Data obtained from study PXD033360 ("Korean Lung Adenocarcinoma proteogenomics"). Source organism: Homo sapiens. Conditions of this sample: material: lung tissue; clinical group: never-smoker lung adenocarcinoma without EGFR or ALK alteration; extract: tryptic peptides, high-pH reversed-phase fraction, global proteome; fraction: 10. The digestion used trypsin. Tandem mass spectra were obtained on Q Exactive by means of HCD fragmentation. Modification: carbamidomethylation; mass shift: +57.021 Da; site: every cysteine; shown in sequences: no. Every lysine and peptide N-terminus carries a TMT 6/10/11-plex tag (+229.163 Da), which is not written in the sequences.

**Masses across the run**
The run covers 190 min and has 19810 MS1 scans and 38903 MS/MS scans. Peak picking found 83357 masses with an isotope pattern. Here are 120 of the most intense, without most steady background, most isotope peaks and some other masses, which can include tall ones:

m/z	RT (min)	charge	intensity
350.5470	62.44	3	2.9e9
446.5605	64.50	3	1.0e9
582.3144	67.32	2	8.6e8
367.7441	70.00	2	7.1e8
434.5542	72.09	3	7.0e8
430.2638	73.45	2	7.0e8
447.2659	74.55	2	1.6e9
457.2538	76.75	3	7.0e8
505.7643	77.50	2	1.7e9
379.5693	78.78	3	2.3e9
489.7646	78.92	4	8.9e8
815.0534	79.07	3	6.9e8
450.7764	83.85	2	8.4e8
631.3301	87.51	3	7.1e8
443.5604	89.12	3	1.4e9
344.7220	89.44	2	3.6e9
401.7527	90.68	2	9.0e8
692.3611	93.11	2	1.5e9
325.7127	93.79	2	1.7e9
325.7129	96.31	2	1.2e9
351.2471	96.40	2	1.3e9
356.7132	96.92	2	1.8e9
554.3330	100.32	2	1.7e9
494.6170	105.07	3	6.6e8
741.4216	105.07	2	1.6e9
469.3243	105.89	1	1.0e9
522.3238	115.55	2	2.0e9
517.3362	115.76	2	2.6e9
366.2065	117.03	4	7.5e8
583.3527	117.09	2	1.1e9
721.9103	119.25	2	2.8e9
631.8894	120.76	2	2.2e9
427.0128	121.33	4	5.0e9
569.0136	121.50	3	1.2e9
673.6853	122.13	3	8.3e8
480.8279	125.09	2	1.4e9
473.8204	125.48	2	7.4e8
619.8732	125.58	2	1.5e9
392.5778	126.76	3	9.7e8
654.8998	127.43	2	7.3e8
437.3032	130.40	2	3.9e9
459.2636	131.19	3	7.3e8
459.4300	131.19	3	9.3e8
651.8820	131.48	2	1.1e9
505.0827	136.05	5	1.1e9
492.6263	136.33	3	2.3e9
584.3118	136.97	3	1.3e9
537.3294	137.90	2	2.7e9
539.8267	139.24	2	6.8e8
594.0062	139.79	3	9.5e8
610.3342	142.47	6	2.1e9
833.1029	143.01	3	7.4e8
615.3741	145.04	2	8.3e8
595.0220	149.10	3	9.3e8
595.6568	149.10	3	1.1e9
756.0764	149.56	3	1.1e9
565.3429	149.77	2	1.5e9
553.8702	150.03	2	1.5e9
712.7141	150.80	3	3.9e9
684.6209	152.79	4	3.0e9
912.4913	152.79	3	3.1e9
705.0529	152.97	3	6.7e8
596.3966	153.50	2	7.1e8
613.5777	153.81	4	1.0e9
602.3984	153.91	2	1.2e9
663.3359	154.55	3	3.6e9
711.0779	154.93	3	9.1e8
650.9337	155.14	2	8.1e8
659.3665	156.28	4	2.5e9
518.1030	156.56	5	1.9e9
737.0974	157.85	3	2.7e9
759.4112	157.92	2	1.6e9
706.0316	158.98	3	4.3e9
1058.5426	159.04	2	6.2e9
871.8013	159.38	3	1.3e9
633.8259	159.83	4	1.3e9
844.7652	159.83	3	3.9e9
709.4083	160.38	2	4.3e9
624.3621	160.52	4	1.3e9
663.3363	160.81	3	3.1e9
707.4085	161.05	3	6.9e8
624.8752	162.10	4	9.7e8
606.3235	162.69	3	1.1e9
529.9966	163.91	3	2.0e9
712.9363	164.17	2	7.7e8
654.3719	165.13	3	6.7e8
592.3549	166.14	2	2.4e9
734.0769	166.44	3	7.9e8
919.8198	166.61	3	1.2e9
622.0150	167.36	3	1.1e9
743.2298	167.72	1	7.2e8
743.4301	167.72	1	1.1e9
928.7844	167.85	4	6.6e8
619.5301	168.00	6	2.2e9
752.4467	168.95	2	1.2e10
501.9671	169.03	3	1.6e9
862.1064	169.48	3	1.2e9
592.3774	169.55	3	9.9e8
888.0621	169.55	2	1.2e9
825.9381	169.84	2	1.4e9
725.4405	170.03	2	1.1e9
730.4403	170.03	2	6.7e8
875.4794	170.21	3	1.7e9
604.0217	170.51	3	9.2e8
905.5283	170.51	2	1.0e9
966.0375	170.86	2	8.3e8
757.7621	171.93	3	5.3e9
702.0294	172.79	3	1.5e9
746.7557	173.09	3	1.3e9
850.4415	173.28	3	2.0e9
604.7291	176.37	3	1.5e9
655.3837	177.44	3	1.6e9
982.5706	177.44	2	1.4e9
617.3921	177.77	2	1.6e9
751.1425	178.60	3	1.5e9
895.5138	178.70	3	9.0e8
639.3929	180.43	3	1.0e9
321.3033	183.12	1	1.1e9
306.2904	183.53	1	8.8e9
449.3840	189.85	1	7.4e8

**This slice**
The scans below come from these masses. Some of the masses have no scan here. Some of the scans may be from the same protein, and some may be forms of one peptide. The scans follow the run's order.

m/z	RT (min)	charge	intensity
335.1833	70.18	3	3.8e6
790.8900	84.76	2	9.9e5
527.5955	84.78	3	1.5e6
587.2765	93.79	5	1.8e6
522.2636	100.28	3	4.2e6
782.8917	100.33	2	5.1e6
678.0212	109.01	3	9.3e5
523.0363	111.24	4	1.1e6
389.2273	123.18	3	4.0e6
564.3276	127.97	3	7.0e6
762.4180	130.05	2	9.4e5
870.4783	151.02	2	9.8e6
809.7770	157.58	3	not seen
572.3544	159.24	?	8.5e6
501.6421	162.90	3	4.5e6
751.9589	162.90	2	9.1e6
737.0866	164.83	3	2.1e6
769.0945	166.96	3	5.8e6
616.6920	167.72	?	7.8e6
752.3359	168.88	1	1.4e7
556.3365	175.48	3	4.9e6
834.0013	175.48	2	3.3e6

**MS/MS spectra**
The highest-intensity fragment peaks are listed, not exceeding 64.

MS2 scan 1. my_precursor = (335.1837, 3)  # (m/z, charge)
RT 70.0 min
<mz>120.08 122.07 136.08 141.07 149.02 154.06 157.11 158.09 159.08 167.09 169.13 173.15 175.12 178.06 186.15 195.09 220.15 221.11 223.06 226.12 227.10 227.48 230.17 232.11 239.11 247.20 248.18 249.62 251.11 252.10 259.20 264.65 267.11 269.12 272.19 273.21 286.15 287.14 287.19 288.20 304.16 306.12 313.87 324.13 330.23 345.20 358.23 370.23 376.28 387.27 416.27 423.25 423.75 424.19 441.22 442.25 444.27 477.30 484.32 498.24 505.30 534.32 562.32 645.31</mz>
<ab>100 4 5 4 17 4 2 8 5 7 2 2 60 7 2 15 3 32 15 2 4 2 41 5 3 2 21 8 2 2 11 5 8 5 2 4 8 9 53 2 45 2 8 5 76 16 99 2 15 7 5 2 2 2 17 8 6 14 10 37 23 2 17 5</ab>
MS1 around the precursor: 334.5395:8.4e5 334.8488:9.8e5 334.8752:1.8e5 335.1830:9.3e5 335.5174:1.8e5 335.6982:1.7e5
Call: GAFGHER as its M+1 isotope (confidence 99%)
From: Thymidylate kinase (DTYMK, P23919)
Fragment ions:
immonium F: 120.08
y1-H2O: 157.11
y1-NH3: 158.09
internal GH-CO: 167.09
y1: 175.12
internal GH: 195.09
y3^2: 221.11
cleaved tag: 230.17
internal HE-CO: 239.11
y4^2: 249.62
a1: 259.20
internal HE: 267.11
y2-H2O: 286.15
y2-NH3: 287.14
b1: 287.19
y2: 304.16
internal GHE-H2O: 306.12
internal GHE: 324.13
a2: 330.23
b2: 358.23
y3-NH3: 424.19
y3: 441.22
a3: 477.30
y4: 498.24
b3: 505.30
a4: 534.32
b4: 562.32
y5: 645.31

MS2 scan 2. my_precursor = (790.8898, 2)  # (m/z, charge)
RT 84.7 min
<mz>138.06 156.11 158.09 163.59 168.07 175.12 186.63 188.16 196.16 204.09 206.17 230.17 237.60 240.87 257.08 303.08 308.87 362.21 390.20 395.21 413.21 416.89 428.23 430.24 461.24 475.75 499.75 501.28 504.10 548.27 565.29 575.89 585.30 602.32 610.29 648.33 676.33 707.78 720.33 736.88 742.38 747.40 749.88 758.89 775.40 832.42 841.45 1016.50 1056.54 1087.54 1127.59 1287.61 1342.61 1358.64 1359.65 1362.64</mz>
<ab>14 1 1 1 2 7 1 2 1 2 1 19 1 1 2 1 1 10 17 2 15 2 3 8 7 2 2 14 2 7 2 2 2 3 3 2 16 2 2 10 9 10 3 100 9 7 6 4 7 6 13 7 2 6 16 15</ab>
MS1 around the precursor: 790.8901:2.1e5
Call: CASQVGM[Oxidation]TAPGTR (confidence 99%)
From: Calponin-2 (CNN2, Q99439)
Fragment ions:
y1-NH3: 158.09
y1: 175.12
cleaved tag: 230.17
a1: 362.21
b1: 390.20
y4-NH3: 413.21
y4: 430.24
b2: 461.24
y5: 501.28
b3: 548.27
y6-NH3: 585.30
y6: 602.32
a4: 648.33
b4: 676.33
y8-CH4SO: 742.38
a5: 747.40
precursor-CH4SO^2: 758.89
b5: 775.40
b6: 832.42
y9-CH4SO: 841.45
b8-CH4SO: 1016.50
y11-CH4SO: 1056.54
b9-CH4SO: 1087.54
y12-CH4SO: 1127.59
b11-H2O: 1287.61

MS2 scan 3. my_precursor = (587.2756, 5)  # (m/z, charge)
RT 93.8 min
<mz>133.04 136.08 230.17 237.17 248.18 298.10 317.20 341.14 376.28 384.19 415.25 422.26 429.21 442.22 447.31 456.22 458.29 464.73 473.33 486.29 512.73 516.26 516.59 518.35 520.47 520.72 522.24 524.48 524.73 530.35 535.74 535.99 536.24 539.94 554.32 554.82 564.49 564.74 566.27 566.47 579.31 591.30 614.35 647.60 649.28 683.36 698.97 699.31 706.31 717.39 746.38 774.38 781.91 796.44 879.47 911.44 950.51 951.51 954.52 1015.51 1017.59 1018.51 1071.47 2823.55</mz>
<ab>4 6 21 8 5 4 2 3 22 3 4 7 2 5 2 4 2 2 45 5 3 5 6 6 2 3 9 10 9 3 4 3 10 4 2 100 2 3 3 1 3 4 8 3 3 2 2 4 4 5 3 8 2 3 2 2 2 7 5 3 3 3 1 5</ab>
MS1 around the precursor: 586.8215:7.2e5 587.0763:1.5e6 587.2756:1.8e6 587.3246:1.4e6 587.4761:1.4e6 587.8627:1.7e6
Call: GQAQCHCPENYHGDGM[Oxidation]VCLPK (confidence 99%)
From: Stabilin-1 (STAB1, Q9NY15)
Fragment ions:
immonium C(cam): 133.04
immonium Y: 136.08
cleaved tag: 230.17
y2^2: 237.17
internal PEN: 341.14
y1: 376.28
b2: 415.25
b6^2: 456.22
a3: 458.29
y2: 473.33
b3: 486.29
b7^2: 536.24
b4: 614.35
b15^3: 647.60
b9^2: 649.28
b10^2: 706.31
a5: 746.38
b5: 774.38
b6: 911.44
b7: 1071.47

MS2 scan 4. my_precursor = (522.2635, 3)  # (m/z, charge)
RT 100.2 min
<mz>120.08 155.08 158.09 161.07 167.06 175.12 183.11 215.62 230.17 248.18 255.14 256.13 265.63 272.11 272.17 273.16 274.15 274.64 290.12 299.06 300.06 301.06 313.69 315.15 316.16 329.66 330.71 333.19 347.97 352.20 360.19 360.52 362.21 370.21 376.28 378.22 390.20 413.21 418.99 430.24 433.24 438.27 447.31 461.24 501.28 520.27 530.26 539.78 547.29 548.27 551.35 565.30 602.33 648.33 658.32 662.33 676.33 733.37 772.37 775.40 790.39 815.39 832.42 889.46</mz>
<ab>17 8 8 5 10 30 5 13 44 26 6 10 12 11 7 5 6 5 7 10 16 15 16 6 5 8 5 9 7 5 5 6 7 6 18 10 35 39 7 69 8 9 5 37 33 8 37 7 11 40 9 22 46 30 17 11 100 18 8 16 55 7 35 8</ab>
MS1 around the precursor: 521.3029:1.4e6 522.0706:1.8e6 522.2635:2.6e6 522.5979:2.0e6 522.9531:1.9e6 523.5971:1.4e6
Against scan 2, the neutral mass is about 16.00 Da lighter. Shared peaks include scan 2's b3, b4, b5, b6, y1, y4, y5 and y6.
Call: CASQVGMTAPGTR (confidence 99%)
From: Calponin-2 (CNN2, Q99439)
Fragment ions:
internal PG: 155.08
y1-NH3: 158.09
y1: 175.12
y4^2: 215.62
cleaved tag: 230.17
internal PGT: 256.13
internal GMT-H2O: 272.11
internal GMT: 290.12
y3-NH3: 316.16
y3: 333.19
a1: 362.21
b1: 390.20
y4-NH3: 413.21
y4: 430.24
a2: 433.24
b2: 461.24
y5: 501.28
a3: 520.27
b3-H2O: 530.26
b3: 548.27
y6: 602.33
a4: 648.33
b4-H2O: 658.32
b4: 676.33
y7: 733.37
y8-H2O: 772.37
b5: 775.40
y8: 790.39
b6-NH3: 815.39
b6: 832.42
y9: 889.46

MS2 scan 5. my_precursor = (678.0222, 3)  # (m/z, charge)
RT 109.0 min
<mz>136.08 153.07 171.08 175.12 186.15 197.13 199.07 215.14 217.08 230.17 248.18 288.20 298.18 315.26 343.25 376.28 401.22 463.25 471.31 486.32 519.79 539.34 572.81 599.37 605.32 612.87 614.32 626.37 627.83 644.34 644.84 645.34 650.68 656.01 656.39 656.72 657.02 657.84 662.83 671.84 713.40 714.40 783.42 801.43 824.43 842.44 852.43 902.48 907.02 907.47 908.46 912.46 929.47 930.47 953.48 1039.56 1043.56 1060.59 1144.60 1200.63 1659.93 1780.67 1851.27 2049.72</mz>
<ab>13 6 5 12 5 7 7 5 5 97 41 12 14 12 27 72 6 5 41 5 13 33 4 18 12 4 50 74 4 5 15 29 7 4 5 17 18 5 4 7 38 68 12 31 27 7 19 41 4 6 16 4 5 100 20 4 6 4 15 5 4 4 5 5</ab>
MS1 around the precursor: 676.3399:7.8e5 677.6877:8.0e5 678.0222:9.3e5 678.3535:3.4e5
Call: LQQDSEIM[Oxidation]ESSYK (confidence 90%)
From: GPI-anchor transamidase (PIGK, Q92643)
Fragment ions:
immonium Y: 136.08
internal SE-H2O: 199.07
internal SE: 217.08
cleaved tag: 230.17
a1: 315.26
b1: 343.25
y1: 376.28
b2: 471.31
y2: 539.34
b3: 599.37
y3: 626.37
y4: 713.40
b4: 714.40
b5-H2O: 783.42
b5: 801.43
y5-H2O: 824.43
y5: 842.44
a6: 902.48
b6-H2O: 912.46
b6: 930.47
b7: 1043.56

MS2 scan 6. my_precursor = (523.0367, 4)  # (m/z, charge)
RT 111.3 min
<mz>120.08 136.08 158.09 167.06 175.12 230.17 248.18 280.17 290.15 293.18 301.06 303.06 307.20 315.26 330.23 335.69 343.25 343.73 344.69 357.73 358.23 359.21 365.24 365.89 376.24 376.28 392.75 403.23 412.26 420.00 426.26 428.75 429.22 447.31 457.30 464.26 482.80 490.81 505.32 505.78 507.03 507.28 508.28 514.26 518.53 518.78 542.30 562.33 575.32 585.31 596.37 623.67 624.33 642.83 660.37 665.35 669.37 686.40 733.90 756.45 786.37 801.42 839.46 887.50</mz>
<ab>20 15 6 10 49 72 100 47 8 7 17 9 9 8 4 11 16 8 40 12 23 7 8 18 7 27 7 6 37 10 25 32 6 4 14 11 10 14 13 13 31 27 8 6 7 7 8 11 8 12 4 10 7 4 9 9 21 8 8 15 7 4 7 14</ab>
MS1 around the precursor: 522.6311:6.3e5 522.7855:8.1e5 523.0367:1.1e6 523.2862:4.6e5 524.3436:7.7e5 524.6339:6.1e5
Call: none found

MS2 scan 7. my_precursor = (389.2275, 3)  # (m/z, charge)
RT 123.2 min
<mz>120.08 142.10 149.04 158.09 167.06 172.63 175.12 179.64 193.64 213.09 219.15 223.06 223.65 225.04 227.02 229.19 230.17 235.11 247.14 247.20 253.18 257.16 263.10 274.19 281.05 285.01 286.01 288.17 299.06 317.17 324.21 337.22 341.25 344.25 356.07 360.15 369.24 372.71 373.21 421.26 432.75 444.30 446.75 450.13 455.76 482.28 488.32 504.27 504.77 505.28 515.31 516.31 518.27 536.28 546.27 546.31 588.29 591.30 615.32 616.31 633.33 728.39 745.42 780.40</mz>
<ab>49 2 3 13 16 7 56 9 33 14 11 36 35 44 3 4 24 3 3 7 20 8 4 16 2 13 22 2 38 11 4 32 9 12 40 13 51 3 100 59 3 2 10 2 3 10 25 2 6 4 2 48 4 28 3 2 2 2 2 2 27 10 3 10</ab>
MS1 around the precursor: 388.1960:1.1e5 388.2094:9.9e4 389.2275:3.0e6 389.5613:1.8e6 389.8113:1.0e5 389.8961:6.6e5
Call: RFPDFVR (confidence 99%)
From: Queuine tRNA-ribosyltransferase catalytic subunit 1 (QTRT1, Q9BXR0)
Fragment ions:
immonium F: 120.08
y1-NH3: 158.09
y1: 175.12
b1^2: 193.64
internal PD: 213.09
internal FV-CO: 219.15
cleaved tag: 230.17
internal DF-CO: 235.11
internal FV: 247.14
y2-NH3: 257.16
internal DF: 263.10
y2: 274.19
y5^2: 317.17
internal FPD: 360.15
b4^2: 373.21
y3: 421.26
b5^2: 446.75
b2-NH3: 516.31
y4-H2O: 518.27
y4: 536.28
y5-H2O: 615.32
y5-NH3: 616.31
y5: 633.33
b4-NH3: 728.39
b4: 745.42
y6: 780.40

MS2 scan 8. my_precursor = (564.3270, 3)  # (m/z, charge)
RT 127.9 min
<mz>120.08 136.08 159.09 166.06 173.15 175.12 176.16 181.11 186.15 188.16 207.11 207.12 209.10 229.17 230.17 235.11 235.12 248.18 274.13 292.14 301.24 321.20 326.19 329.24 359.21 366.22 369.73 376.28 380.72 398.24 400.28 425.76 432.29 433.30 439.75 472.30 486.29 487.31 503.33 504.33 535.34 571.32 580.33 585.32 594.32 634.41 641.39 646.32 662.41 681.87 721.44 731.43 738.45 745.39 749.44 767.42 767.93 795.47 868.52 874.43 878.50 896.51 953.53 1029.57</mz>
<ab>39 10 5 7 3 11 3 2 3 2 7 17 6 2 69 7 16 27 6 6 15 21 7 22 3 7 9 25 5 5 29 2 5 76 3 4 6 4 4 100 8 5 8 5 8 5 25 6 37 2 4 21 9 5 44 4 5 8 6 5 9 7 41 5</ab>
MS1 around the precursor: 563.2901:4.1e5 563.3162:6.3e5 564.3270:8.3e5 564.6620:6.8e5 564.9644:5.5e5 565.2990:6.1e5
Call: VAYVSFGPHAGK (confidence 99%)
From: Large ribosomal subunit protein eL14 (RPL14, P50914)
Fragment ions:
immonium F: 120.08
immonium Y: 136.08
internal HA-CO: 181.11
internal AY-CO: 207.11
internal PH-CO: 207.12
internal HA: 209.10
cleaved tag: 230.17
internal AY: 235.11
internal PH: 235.12
internal GPH: 292.14
a1: 301.24
y4^2: 321.20
b1: 329.24
y5^2: 369.73
y1: 376.28
y6^2: 398.24
b2: 400.28
y2: 433.30
y3-NH3: 487.31
y3: 504.33
a3: 535.34
b9-H2O^2: 585.32
b9^2: 594.32
a4: 634.41
y4: 641.39
b4: 662.41
y11^2: 681.87
a5: 721.44
b5-H2O: 731.43
y5: 738.45
b5: 749.44
y6: 795.47
a6: 868.52
b6-H2O: 878.50
b6: 896.51
b7: 953.53
y8: 1029.57

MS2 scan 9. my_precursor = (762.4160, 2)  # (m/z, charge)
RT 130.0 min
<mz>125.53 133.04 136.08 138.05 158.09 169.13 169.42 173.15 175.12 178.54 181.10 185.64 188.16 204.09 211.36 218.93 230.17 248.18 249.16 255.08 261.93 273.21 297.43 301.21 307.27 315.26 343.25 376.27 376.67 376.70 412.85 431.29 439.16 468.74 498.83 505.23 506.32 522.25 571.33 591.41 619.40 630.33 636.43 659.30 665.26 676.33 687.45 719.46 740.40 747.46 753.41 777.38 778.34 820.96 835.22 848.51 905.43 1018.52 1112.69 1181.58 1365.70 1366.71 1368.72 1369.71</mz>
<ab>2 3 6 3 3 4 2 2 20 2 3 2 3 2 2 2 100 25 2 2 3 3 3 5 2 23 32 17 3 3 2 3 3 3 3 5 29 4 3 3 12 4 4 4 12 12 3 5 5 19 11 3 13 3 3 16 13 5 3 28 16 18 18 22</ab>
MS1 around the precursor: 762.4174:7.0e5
Call: LYLQTPTSSER (confidence 99%)
From: Ankyrin-2 (ANK2, Q01484)
Fragment ions:
immonium Y: 136.08
y1-NH3: 158.09
y1: 175.12
cleaved tag: 230.17
a1: 315.26
b1: 343.25
b2: 506.32
a3: 591.41
b3: 619.40
y6-NH3: 659.30
y6: 676.33
a4: 719.46
b4: 747.46
precursor-H2O^2: 753.41
y7: 777.38
b5: 848.51
y8: 905.43
y9: 1018.52
y10: 1181.58

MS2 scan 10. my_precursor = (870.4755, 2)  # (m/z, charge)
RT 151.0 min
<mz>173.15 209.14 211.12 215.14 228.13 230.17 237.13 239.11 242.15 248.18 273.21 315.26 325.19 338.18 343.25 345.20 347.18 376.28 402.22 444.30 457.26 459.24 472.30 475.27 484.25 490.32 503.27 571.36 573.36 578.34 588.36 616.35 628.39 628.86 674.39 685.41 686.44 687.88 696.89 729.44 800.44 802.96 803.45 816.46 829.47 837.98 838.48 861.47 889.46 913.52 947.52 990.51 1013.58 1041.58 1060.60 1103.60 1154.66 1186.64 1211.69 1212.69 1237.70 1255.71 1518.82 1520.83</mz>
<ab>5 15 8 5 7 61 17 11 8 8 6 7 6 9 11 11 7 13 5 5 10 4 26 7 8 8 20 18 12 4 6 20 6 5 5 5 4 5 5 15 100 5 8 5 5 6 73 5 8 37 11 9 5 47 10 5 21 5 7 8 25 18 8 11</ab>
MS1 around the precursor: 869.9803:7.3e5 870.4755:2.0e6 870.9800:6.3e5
Call: DGTILCTLM[Oxidation]NK (confidence 99%)
From: Calponin-2 (CNN2, Q99439)
Fragment ions:
cleaved tag: 230.17
b1: 345.20
y1: 376.28
b2: 402.22
a3: 475.27
y2: 490.32
b3: 503.27
y3-CH4SO: 573.36
a4: 588.36
b4: 616.35
y4-CH4SO: 686.44
b5: 729.44
precursor-CH4SO^2: 838.48
precursor-H2O^2: 861.47
b6: 889.46
y6-CH4SO: 947.52
b7: 990.51
y7-CH4SO: 1060.60
b8: 1103.60
b9-CH4SO: 1186.64

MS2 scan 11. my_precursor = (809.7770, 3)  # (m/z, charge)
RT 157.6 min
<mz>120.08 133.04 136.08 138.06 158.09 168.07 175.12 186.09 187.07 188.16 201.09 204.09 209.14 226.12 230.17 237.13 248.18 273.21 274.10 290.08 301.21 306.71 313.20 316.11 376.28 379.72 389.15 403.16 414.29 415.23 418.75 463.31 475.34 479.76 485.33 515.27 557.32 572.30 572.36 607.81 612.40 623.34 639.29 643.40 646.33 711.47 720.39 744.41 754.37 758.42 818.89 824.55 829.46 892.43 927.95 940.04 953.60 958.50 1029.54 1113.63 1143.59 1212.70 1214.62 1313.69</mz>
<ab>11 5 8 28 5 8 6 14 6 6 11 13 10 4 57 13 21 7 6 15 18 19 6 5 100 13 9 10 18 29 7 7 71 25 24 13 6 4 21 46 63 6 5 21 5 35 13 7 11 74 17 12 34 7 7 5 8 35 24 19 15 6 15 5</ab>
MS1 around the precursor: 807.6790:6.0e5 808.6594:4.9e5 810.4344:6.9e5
Call: ALASADAEANAVCEIVHVK as its M+1 isotope (confidence 99%)
From: Rho guanine nucleotide exchange factor TIAM1 (TIAM1, Q13009)
Fragment ions:
immonium C(cam): 133.04
internal AN-CO: 158.09
internal AN: 186.09
internal AD: 187.07
internal AE: 201.09
internal VH-CO: 209.14
cleaved tag: 230.17
internal VH: 237.13
a1: 273.21
internal SAD: 274.10
internal CE: 290.08
b1: 301.21
y3^2: 306.71
internal DAE: 316.11
y1: 376.28
internal VCE: 389.15
internal CEI: 403.16
b2: 414.29
y2: 475.34
b3: 485.33
y7^2: 557.32
b4: 572.36
y3: 612.40
b5: 643.40
y4: 711.47
b6: 758.42
y5: 824.55
b7: 829.46
y6: 953.60
b8: 958.50
b9: 1029.54
y7: 1113.63
b10: 1143.59
y8: 1212.70
b11: 1214.62
b12: 1313.69

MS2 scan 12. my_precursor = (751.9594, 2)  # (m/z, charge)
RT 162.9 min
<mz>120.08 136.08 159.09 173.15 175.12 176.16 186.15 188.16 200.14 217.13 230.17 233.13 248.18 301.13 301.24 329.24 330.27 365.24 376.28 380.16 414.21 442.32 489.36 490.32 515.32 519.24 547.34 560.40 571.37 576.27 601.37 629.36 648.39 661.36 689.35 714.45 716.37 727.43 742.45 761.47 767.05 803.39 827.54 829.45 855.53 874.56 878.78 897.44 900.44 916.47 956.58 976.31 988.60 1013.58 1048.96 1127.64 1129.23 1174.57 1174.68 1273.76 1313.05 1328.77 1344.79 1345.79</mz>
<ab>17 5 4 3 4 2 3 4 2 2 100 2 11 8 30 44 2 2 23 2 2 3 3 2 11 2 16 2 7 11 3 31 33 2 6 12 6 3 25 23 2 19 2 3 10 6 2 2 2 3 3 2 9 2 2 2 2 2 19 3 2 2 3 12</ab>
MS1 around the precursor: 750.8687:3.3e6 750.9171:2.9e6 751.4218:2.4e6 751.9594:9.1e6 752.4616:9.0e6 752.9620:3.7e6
Call: VWNIITGNK (confidence 99%)
From: Apoptotic protease-activating factor 1 (APAF1, O14727)
Fragment ions:
immonium W: 159.09
cleaved tag: 230.17
internal WN: 301.13
a1: 301.24
b1: 329.24
y1: 376.28
internal WNI: 414.21
y2: 490.32
b2: 515.32
y3: 547.34
a3: 601.37
b3: 629.36
y4: 648.39
a4: 714.45
b4: 742.45
y5: 761.47
a5: 827.54
b5: 855.53
y6: 874.56
b6: 956.58
y7: 988.60
b8: 1127.64
y8: 1174.68

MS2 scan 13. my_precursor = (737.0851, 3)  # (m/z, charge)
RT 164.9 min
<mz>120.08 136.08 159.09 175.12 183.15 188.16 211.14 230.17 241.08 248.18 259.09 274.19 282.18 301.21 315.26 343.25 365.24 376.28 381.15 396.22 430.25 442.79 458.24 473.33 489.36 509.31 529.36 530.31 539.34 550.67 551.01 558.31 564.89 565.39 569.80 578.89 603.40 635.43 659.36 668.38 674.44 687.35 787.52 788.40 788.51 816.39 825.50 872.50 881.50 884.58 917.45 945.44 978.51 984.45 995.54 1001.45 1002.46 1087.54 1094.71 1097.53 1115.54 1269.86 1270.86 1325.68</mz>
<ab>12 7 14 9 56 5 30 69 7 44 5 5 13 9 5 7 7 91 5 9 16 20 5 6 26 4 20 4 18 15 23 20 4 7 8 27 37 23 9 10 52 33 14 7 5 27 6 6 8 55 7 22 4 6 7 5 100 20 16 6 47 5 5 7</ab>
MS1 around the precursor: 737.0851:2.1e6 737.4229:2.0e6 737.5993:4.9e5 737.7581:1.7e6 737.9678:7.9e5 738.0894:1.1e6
Call: AEQEEEGLPLPLANIK (confidence 99%)
From: Zinc finger protein 579 (ZNF579, Q8NAF0)
Fragment ions:
internal LP-CO: 183.15
internal LP: 211.14
cleaved tag: 230.17
internal EE-H2O: 241.08
internal EE: 259.09
internal PLA: 282.18
b1: 301.21
y1: 376.28
internal PLAN: 396.22
b2: 430.25
y6^2: 442.79
y2: 489.36
internal PLANI: 509.31
a3: 530.31
b3: 558.31
y3: 603.40
a4: 659.36
y4: 674.44
b4: 687.35
y5: 787.52
a5: 788.40
b5: 816.39
y14-H2O^2: 881.50
y6: 884.58
a6: 917.45
b6: 945.44
b7-H2O: 984.45
b7: 1002.46
a8: 1087.54
y8: 1094.71
b8-H2O: 1097.53
b8: 1115.54
b10: 1325.68

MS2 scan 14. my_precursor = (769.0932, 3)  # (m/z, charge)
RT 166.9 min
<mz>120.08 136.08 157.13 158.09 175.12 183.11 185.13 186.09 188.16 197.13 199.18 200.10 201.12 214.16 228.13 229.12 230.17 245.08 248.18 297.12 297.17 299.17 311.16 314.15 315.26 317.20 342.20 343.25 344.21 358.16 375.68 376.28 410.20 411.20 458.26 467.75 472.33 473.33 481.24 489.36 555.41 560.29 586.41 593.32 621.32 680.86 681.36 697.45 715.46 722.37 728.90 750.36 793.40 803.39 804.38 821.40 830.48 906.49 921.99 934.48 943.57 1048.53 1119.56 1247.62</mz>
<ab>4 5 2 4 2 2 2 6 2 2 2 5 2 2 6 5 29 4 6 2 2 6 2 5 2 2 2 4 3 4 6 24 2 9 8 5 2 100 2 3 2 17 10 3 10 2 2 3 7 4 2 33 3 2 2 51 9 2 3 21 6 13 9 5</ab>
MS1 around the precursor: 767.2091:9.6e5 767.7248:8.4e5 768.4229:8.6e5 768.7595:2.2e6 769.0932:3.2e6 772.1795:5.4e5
Call: NNYEALNAQLLDELPK as its M+2 isotope (confidence 99%)
From: Dynamin-binding protein (DNMBP, Q6XZF7)
Fragment ions:
immonium Y: 136.08
internal AL-CO: 157.13
internal NA-CO: 158.09
internal AL: 185.13
internal NA: 186.09
internal AQ: 200.10
internal LD-CO: 201.12
internal LN: 228.13
internal LD: 229.12
cleaved tag: 230.17
internal DE: 245.08
internal ALN: 299.17
internal NAQ: 314.15
internal LLD: 342.20
b1: 344.21
internal LDE: 358.16
y1: 376.28
b2: 458.26
y2: 473.33
y3: 586.41
a3: 593.32
b3: 621.32
y4-H2O: 697.45
y4: 715.46
a4: 722.37
b4: 750.36
a5: 793.40
b5-H2O: 803.39
b5-NH3: 804.38
b5: 821.40
y5: 830.48
a6: 906.49
b6: 934.48
y6: 943.57
b7: 1048.53
b8: 1119.56
b9: 1247.62

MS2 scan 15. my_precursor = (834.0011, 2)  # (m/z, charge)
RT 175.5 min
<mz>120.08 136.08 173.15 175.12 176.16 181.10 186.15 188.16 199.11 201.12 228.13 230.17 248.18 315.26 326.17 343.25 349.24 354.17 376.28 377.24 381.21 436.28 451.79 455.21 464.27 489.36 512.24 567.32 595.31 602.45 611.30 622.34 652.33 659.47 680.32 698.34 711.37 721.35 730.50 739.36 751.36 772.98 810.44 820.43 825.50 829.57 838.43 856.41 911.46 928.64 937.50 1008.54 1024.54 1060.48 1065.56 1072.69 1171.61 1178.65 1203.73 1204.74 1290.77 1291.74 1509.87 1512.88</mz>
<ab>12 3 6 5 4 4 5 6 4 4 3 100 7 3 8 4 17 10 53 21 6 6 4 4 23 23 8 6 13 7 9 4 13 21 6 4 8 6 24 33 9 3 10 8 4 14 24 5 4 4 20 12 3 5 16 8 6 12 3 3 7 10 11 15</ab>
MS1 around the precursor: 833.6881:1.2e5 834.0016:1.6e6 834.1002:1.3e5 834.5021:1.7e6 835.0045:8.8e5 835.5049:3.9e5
Call: FSMGSVVAGLLK (confidence 99%)
From: Complex I assembly factor ACAD9, mitochondrial (ACAD9, Q9H845)
Fragment ions:
immonium F: 120.08
internal VAG: 228.13
cleaved tag: 230.17
a1: 349.24
y1: 376.28
b1: 377.24
a2: 436.28
b2: 464.27
y2: 489.36
a3: 567.32
b3: 595.31
y3: 602.45
b4: 652.33
y4: 659.47
a5: 711.37
b5-H2O: 721.35
y5: 730.50
b5: 739.36
a6: 810.44
b6-H2O: 820.43
y6: 829.57
b6: 838.43
y7: 928.64
b7: 937.50
b8: 1008.54
b9: 1065.56
y9: 1072.69
b10: 1178.65
y10: 1203.73
y10 isotope: 1204.74
y11: 1290.77

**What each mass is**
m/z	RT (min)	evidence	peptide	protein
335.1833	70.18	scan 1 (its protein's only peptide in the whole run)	GAFGHER as its M+1 isotope	DTYMK (rests on one peptide)
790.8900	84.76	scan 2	CASQVGM[Oxidation]TAPGTR	CNN2
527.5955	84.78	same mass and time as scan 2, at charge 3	CASQVGM[Oxidation]TAPGTR	CNN2
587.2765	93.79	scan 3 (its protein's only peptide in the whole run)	GQAQCHCPENYHGDGM[Oxidation]VCLPK	STAB1 (rests on one peptide)
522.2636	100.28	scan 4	CASQVGMTAPGTR	CNN2
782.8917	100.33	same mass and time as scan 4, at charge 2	CASQVGMTAPGTR	CNN2
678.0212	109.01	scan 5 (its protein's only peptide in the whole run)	LQQDSEIM[Oxidation]ESSYK	PIGK (rests on one peptide)
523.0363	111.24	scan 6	unlabelled	-
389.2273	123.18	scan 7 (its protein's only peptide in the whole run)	RFPDFVR	QTRT1 (rests on one peptide)
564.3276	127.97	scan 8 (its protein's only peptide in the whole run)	VAYVSFGPHAGK	RPL14 (rests on one peptide)
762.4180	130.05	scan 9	LYLQTPTSSER	ANK2
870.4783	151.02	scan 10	DGTILCTLM[Oxidation]NK	CNN2
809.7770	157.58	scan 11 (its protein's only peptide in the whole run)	ALASADAEANAVCEIVHVK as its M+1 isotope	TIAM1 (rests on one peptide)
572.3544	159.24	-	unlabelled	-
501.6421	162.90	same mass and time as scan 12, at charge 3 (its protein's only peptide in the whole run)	VWNIITGNK	APAF1 (rests on one peptide)
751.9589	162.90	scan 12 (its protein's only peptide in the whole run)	VWNIITGNK	APAF1 (rests on one peptide)
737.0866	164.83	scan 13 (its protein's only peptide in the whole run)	AEQEEEGLPLPLANIK	ZNF579 (rests on one peptide)
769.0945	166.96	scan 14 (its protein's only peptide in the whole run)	NNYEALNAQLLDELPK as its M+2 isotope	DNMBP (rests on one peptide)
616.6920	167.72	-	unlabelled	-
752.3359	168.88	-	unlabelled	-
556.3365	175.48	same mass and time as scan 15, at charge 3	FSMGSVVAGLLK	ACAD9
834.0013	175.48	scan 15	FSMGSVVAGLLK	ACAD9

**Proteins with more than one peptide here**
- Scans 2, 4 and 10: 2 peptides of Calponin-2 (CNN2, Q99439). These scans cover residues 56-66 and 215-227 of its 309 residues.